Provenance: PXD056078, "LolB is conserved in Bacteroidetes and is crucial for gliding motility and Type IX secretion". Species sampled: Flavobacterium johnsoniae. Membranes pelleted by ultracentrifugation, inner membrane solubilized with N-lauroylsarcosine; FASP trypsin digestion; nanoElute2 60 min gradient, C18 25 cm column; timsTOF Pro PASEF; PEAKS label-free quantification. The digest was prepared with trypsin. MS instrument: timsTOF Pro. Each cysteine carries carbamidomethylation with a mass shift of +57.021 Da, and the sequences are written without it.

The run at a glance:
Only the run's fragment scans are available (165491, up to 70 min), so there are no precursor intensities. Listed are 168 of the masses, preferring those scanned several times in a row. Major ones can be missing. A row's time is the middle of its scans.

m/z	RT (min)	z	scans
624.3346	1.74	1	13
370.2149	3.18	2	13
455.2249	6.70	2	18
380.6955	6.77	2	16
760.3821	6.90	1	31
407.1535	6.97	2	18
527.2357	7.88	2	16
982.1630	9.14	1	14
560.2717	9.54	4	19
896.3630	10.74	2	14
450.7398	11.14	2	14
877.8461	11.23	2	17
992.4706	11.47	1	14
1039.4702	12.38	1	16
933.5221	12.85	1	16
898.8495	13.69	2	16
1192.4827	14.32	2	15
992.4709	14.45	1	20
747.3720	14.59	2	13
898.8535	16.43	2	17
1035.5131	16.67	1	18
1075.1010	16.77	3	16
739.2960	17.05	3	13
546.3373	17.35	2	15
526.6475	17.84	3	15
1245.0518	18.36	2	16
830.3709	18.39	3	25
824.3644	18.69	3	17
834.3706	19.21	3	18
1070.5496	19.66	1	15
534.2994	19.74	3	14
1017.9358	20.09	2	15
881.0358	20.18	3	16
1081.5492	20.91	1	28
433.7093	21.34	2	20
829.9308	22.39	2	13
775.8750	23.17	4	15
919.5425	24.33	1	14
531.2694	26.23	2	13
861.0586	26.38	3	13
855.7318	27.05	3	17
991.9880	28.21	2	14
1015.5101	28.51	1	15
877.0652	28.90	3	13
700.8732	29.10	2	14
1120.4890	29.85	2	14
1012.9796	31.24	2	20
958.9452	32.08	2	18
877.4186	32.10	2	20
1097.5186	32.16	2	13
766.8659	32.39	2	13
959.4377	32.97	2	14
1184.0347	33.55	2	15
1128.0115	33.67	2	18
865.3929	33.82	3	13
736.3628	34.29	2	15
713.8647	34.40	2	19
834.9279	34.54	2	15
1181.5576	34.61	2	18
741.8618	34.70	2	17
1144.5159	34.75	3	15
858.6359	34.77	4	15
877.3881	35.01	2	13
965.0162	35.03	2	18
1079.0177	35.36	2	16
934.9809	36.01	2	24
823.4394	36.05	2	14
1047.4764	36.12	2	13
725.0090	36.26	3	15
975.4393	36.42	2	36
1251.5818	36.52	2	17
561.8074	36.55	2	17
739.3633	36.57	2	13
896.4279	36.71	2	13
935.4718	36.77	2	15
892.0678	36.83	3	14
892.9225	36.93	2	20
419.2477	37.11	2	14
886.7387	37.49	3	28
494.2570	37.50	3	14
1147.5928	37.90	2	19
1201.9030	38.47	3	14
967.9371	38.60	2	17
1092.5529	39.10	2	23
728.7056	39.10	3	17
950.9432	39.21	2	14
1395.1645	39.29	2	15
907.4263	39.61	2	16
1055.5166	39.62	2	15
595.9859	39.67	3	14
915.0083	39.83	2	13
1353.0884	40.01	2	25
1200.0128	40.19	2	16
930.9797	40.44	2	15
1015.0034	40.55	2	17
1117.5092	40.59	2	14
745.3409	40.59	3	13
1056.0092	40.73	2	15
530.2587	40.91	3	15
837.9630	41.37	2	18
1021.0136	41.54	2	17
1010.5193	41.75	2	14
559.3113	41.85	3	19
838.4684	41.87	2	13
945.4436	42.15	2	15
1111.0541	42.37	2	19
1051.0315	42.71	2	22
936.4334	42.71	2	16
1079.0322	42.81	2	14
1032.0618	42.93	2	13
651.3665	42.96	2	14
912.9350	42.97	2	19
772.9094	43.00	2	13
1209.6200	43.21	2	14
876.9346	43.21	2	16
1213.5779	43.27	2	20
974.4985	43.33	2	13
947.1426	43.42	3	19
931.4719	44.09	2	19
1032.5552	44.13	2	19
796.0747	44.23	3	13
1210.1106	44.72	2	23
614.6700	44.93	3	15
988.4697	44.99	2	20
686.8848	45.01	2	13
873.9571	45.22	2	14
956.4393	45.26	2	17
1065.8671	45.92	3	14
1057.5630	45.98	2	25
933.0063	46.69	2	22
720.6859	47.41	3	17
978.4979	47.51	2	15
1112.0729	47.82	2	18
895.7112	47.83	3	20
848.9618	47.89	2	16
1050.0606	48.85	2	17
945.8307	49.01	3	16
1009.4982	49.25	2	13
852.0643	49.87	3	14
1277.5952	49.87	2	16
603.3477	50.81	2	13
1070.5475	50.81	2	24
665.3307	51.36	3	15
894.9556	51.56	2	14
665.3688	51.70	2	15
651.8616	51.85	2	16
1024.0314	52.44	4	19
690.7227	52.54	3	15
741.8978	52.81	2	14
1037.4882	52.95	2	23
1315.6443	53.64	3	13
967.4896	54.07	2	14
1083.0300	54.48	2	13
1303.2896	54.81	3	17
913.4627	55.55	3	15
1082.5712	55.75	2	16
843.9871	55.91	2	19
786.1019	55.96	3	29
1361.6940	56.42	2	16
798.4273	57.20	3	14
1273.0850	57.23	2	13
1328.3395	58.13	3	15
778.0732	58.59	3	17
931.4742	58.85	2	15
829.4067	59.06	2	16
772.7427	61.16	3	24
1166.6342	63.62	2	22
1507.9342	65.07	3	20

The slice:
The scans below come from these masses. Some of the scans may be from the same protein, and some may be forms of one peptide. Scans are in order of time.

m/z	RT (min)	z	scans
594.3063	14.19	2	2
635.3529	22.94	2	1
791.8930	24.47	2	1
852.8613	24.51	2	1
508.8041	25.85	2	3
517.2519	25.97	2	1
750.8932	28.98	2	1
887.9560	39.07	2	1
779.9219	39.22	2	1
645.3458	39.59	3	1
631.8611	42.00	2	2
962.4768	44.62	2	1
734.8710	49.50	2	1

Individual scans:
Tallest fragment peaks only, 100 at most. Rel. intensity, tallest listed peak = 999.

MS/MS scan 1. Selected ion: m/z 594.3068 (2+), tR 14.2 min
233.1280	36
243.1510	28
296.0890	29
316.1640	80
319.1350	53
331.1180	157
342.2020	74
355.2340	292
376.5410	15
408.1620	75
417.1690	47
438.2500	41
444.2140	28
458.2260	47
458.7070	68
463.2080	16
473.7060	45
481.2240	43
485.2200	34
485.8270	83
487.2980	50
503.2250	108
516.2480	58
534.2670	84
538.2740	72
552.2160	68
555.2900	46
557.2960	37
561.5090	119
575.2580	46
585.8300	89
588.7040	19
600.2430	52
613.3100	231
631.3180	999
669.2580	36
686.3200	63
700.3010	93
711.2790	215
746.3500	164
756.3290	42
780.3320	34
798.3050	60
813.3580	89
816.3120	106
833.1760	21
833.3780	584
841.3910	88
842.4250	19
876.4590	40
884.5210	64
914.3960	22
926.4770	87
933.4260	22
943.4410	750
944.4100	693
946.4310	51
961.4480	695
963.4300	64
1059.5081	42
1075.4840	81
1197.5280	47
Fragment matches: [(534.2670, "y4"), (631.3180, "y5"), (316.1640, "y5²⁺"), (746.3500, "y6"), (833.3780, "y7"), (961.4480, "y8"), (481.2240, "y8²⁺"), (355.2340, "b3"), (557.2960, "b5"), (613.3100, "y5-H2O"), (943.4410, "y8-H2O"), (944.4100, "y8-NH3")]
Peptide candidates: {"LIQSDPYHSK": 0.99}

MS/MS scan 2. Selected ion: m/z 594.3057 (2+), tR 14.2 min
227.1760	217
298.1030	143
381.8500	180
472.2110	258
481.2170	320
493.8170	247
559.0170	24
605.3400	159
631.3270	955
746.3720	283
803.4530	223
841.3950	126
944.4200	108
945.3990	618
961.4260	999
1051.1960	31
Same precursor as scan 1 and at about the same time. The peaks in common include that scan's y5, y8 and y8²⁺.
Fragment matches: [(631.3270, "y5"), (961.4260, "y8"), (481.2170, "y8²⁺"), (227.1760, "b2"), (944.4200, "y8-NH3"), (472.2110, "y8-H2O²⁺")]
Peptide candidates: {"LIQSDPYHSK": 0.60}

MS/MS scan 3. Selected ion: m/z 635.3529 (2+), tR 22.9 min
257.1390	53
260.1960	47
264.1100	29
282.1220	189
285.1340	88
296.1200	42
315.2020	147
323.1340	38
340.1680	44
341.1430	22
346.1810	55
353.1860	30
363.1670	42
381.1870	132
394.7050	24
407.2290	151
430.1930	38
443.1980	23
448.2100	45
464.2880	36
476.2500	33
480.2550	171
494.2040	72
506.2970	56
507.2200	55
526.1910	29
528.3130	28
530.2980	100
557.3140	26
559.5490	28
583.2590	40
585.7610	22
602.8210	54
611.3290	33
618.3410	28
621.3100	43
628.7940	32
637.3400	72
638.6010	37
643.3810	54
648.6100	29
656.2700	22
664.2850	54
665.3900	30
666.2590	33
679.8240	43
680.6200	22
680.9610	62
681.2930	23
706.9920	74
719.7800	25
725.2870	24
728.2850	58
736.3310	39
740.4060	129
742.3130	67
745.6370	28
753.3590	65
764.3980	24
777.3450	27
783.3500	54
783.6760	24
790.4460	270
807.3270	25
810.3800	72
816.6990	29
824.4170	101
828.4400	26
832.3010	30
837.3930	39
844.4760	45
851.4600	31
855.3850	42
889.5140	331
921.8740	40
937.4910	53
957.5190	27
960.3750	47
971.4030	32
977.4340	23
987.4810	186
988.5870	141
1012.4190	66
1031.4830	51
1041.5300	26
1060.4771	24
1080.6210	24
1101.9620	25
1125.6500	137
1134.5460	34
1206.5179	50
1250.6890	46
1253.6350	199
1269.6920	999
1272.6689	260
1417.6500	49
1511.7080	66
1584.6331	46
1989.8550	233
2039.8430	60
Fragment matches: [(315.2020, "y3"), (530.2980, "y5"), (643.3810, "y6"), (790.4460, "y7"), (889.5140, "y8"), (988.5870, "y9"), (1125.6500, "y10"), (282.1220, "b3"), (381.1870, "b4"), (480.2550, "b5"), (740.4060, "b7"), (264.1100, "b3-H2O"), (937.4910, "b9-H2O"), (1269.6920, "p"), (476.2500, "int. FISQ")]
Peptide candidates: {"GSHVVFISQPAK": 0.99}
Probable second peptide in the scan: HFYATYGGDIK (2+, m/z 636.31): y2 260.1960, b2 285.1340, b6 783.3500, y8 824.4170, y9 987.4810, b9 1012.4190, y10 1134.5460

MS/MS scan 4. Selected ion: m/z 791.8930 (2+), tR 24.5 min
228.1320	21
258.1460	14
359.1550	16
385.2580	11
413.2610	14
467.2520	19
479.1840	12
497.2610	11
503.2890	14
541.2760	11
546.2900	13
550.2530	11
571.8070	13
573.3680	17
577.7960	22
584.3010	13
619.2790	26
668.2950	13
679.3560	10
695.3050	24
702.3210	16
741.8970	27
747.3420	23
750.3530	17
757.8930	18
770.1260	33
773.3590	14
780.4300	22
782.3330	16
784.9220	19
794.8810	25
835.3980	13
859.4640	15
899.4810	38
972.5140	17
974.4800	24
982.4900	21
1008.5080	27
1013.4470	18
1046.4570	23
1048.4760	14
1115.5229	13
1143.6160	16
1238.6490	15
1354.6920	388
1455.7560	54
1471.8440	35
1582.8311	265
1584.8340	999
Fragment matches: -
Peptide candidates: no reliable match

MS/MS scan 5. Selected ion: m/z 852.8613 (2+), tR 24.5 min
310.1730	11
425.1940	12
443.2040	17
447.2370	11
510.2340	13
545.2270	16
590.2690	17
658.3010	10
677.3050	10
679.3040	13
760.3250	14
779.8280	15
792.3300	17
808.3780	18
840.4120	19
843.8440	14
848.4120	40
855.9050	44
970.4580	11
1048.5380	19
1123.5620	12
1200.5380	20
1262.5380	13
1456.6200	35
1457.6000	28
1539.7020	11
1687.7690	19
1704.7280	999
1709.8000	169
Fragment matches: -
Peptide candidates: unidentified

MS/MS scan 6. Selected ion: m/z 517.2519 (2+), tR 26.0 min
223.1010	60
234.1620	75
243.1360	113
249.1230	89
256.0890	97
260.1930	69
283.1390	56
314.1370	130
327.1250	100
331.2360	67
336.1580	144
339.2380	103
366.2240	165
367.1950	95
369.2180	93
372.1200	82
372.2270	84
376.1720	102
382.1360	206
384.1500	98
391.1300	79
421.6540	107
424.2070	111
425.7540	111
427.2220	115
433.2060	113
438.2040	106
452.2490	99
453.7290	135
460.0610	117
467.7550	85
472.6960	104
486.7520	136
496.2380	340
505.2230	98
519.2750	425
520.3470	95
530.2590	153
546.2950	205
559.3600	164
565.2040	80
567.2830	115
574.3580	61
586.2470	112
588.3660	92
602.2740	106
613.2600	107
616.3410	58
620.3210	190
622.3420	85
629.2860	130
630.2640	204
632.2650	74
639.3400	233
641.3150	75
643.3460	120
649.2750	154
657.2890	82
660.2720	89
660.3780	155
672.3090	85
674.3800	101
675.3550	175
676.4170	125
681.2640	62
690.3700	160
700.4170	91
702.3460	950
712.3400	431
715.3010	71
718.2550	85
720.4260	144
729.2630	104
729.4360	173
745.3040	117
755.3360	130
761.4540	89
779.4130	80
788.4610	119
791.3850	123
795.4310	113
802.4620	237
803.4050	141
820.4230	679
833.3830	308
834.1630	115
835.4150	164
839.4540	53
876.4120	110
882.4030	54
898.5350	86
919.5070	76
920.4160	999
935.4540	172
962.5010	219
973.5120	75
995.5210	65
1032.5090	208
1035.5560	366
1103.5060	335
Fragment matches: [(367.1950, "y3"), (530.2590, "y4"), (702.3460, "y6"), (833.3830, "y7"), (920.4160, "y8"), (433.2060, "b4")]
Peptide candidates: {"ISMTAYYGK": 0.90}

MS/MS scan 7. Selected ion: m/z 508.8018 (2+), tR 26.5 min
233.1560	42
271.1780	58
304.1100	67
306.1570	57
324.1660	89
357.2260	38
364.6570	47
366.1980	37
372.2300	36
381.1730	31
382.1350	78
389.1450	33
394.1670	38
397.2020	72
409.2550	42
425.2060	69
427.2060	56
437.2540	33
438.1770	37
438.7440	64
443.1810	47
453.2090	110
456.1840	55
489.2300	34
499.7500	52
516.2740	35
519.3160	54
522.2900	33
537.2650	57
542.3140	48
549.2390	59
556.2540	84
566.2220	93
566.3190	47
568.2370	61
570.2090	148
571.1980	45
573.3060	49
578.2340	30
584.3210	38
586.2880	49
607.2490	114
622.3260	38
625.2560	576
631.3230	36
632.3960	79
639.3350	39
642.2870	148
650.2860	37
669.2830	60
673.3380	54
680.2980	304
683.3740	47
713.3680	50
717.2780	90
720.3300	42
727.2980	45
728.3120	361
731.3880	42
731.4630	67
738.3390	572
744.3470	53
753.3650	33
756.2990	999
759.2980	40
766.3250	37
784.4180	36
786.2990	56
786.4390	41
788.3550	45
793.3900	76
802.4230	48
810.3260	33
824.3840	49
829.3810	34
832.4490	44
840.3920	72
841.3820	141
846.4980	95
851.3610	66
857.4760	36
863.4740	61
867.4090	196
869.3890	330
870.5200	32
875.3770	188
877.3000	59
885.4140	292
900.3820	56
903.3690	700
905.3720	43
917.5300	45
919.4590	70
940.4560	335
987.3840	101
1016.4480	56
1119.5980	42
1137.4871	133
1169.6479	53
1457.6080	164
Fragment matches: [(519.3160, "y5"), (632.3960, "y6"), (731.4630, "y7"), (846.4980, "y8"), (917.5300, "y9"), (357.2260, "y7-H2O²⁺")]
Peptide candidates: {"VADVIITASK": 0.90}

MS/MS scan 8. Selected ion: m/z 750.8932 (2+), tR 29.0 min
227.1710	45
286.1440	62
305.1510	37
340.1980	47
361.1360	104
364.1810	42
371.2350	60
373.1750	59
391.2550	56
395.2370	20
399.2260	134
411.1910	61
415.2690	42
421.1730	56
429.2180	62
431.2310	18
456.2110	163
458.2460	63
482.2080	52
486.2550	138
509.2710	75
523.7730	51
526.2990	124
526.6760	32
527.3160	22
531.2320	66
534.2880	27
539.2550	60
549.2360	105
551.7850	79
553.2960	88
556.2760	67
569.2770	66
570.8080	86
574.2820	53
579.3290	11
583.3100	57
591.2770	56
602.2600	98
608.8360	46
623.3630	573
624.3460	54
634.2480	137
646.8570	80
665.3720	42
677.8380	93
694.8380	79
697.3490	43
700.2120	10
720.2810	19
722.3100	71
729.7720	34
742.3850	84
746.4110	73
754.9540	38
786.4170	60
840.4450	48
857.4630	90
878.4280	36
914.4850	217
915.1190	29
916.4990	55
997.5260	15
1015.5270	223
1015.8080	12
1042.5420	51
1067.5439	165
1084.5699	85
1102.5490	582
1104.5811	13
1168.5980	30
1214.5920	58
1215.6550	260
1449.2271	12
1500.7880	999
Fragment matches: [(623.3630, "y5"), (786.4170, "y6"), (857.4630, "y7"), (914.4850, "y8"), (1015.5270, "y9"), (1102.5490, "y10"), (551.7850, "y10²⁺"), (1215.6550, "y11"), (286.1440, "b3"), (399.2260, "b4"), (486.2550, "b5"), (878.4280, "b9"), (371.2350, "y3-H2O"), (840.4450, "y7-NH3"), (997.5260, "y9-H2O"), (1084.5699, "y10-H2O"), (697.3490, "b8-H2O"), (742.3850, "p-NH3²⁺"), (1500.7880, "p")]
Peptide candidates: {"GDIISTGAYPHTLR": 0.99}

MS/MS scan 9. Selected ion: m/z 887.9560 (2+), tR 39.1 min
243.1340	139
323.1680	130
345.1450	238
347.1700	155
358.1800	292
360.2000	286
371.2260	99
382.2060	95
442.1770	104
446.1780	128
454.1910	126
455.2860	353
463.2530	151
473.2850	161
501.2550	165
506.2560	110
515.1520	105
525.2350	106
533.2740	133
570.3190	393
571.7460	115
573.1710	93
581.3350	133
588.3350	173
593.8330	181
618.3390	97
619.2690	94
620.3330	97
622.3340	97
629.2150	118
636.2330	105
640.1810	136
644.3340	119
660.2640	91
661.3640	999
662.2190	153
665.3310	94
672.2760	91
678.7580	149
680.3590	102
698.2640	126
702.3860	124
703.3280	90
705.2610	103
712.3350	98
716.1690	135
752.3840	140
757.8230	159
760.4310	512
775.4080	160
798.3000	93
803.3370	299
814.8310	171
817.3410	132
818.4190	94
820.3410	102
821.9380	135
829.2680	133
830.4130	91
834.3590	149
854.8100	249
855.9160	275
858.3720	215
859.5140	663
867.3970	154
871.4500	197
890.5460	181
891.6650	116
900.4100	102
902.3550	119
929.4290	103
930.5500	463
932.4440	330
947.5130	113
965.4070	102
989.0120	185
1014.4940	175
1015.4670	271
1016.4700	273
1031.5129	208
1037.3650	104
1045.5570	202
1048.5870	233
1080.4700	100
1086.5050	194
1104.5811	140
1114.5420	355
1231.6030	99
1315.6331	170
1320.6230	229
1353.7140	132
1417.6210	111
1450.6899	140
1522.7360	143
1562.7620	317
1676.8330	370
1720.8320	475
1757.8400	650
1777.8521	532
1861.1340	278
Fragment matches: [(360.2000, "y3"), (473.2850, "y4"), (661.3640, "y6"), (760.4310, "y7"), (859.5140, "y8"), (930.5500, "y9"), (1045.5570, "y10"), (1320.6230, "y12"), (1562.7620, "y14"), (455.2860, "b4"), (570.3190, "b5"), (1015.4670, "b9"), (1114.5420, "b10"), (644.3340, "y6-NH3"), (712.3350, "b6-H2O"), (1016.4700, "b9 13C")]
Peptide candidates: {"VLLEDCDAVVSTIGQR": 0.99}

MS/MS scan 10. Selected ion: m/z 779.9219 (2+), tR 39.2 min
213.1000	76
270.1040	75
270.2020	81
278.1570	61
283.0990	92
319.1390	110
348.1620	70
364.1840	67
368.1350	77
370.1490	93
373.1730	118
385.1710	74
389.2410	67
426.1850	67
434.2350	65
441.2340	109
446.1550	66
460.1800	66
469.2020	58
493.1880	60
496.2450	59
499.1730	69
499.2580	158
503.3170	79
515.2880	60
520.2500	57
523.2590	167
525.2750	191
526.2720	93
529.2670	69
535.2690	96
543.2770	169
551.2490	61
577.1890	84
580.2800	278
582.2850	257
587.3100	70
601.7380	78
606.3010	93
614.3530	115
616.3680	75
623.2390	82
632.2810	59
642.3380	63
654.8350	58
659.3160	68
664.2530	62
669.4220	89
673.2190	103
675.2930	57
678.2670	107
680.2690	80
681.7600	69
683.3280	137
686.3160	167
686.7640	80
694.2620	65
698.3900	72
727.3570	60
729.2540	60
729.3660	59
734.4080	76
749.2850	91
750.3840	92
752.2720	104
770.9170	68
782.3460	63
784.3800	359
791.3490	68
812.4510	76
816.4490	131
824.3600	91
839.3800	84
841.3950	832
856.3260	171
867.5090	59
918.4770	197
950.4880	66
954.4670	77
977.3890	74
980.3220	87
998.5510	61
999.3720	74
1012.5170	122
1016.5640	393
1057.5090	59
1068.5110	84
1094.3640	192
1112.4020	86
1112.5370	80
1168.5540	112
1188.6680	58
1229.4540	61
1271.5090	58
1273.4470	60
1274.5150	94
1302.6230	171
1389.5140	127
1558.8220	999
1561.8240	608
Fragment matches: [(389.2410, "y3"), (616.3680, "y5"), (816.4490, "y7"), (1016.5640, "y9"), (373.1730, "b4"), (543.2770, "b6"), (1057.5090, "b11"), (998.5510, "y9-H2O"), (770.9170, "p-H2O²⁺")]
Peptide candidates: {"LGSDGLVTAENLELK": 0.90}

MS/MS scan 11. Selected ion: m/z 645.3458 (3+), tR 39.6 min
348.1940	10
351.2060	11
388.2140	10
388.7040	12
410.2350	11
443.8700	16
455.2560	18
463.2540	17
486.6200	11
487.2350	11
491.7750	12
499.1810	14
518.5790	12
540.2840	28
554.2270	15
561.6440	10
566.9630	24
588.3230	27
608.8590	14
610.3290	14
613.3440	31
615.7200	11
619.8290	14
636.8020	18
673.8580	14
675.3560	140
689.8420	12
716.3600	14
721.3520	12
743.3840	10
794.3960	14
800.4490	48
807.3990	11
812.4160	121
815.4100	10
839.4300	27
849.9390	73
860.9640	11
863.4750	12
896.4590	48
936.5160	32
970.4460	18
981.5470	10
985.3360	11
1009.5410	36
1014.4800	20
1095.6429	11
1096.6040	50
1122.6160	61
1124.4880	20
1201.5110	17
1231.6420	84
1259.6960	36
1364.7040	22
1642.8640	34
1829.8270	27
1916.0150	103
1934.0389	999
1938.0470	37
Fragment matches: -
Peptide candidates: not identified

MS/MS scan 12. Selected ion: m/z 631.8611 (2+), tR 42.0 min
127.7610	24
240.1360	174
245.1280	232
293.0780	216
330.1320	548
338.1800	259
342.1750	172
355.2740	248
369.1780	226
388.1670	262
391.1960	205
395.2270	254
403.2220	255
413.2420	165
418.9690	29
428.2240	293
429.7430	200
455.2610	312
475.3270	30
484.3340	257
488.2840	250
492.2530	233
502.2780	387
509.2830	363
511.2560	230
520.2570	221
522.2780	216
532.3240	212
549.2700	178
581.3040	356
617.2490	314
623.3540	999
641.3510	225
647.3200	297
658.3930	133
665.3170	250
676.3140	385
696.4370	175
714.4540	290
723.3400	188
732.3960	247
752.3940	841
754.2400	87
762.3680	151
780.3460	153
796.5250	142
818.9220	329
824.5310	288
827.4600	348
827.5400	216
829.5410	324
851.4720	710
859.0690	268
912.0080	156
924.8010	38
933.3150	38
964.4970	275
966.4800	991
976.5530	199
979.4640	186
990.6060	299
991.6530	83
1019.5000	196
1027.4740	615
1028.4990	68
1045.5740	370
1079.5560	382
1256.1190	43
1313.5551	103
Fragment matches: [(714.4540, "y6"), (827.5400, "y7"), (990.6060, "y8"), (549.2700, "b5"), (355.2740, "y3-H2O"), (245.1280, "a3"), (623.3540, "p-NH3²⁺")]
Peptide candidates: {"TGNYLVNQLLK": 0.90}
Probable second peptide in the scan: LALDVEIATYR (2+, m/z 632.35): b4 413.2420, b6 641.3510, y6 752.3940, y7 851.4720

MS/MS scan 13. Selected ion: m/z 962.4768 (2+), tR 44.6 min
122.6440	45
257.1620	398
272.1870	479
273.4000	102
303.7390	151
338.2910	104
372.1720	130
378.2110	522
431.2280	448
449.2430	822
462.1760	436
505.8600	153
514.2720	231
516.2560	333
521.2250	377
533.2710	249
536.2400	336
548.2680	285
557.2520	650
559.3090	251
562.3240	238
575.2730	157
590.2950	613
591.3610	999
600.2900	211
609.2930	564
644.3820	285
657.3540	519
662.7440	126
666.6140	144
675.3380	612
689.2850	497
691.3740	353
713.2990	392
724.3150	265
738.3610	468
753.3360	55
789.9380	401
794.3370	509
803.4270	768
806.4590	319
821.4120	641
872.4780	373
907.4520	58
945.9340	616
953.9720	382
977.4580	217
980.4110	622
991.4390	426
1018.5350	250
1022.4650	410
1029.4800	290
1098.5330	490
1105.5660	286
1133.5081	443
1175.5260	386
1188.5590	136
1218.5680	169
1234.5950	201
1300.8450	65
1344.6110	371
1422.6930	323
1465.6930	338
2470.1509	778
Fragment matches: [(803.4270, "y6"), (738.3610, "y12²⁺"), (449.2430, "b4"), (562.3240, "b5"), (691.3740, "b6"), (907.4520, "b8"), (1022.4650, "b9"), (257.1620, "y2-NH3"), (1344.6110, "y11-H2O"), (431.2280, "b4-H2O"), (1218.5680, "b11-NH3"), (953.9720, "p-NH3²⁺")]
Peptide candidates: {"AYTLLEESDVNWTQVR": 0.90}

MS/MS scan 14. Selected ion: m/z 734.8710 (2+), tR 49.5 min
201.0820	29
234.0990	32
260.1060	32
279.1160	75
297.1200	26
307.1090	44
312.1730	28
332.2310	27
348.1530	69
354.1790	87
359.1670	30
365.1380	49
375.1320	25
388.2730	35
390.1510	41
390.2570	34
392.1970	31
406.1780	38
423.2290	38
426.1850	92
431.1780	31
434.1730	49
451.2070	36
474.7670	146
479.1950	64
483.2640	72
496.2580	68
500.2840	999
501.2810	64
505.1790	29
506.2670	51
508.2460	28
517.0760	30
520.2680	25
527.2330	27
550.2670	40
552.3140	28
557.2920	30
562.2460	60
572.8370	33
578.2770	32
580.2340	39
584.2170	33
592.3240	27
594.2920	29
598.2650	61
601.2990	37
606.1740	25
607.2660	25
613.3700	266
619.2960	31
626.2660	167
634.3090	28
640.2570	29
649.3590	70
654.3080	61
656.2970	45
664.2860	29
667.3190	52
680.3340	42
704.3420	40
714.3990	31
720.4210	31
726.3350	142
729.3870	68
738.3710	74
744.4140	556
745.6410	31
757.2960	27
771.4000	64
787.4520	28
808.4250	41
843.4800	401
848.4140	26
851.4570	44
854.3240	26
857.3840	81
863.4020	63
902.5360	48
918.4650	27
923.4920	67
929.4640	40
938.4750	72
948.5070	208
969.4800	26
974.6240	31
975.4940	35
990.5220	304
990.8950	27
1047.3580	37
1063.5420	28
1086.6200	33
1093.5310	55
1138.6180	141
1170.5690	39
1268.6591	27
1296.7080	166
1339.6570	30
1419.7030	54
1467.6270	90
Fragment matches: [(500.2840, "y4"), (613.3700, "y5"), (744.4140, "y6"), (843.4800, "y7"), (1268.6591, "y10"), (479.1950, "b4"), (626.2660, "b5"), (483.2640, "y4-NH3"), (354.1790, "int. PQQ"), (426.1850, "int. MFF")]
Peptide candidates: {"AEMFFVMIPQQK": 0.99}

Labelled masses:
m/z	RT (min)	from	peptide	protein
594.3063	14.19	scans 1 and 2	LIQSDPYHSK	Uncharacterized iron-regulated membrane protein (A0A1M5H4S3)
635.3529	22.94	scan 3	GSHVVFISQPAK	AB hydrolase-1 domain-containing protein (A5FCM6)
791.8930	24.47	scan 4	unlabelled	-
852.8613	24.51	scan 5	unlabelled	-
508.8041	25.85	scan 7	VADVIITASK	AB hydrolase-1 domain-containing protein (A5FCM6)
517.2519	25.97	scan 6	ISMTAYYGK	Uncharacterized iron-regulated membrane protein (A0A1M5H4S3)
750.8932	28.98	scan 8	GDIISTGAYPHTLR	Uncharacterized iron-regulated membrane protein (A0A1M5H4S3)
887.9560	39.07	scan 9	VLLEDCDAVVSTIGQR	NADH-flavin reductase-like protein (A5FLR7)
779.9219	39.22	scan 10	LGSDGLVTAENLELK	Pectin or pectate lyase-like protein Polysaccharide lyase family 1 (A5FCG0)
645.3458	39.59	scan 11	unlabelled	-
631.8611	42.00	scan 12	TGNYLVNQLLK	NADH-flavin reductase-like protein (A5FLR7)
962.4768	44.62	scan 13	AYTLLEESDVNWTQVR	NADH-flavin reductase-like protein (A5FLR7)
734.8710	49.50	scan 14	AEMFFVMIPQQK	Uncharacterized iron-regulated membrane protein (A0A1M5H4S3)

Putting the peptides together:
- Scans 1, 6, 8 and 14: 4 peptides of Uncharacterized iron-regulated membrane protein (SAMN05444388_101699, A0A1M5H4S3). These scans cover residues 75-83, 263-288 and 304-313 of its 369 residues. Scan 2 may belong here too.
- Scans 3 and 7: 2 peptides of AB hydrolase-1 domain-containing protein (Fjoh_4027, A5FCM6). These scans cover residues 233-254 of its 256 residues.
- Scans 9, 12 and 13: 3 peptides of NADH-flavin reductase-like protein (Fjoh_0815, A5FLR7). These scans cover residues 16-26, 63-78 and 144-159 of its 212 residues.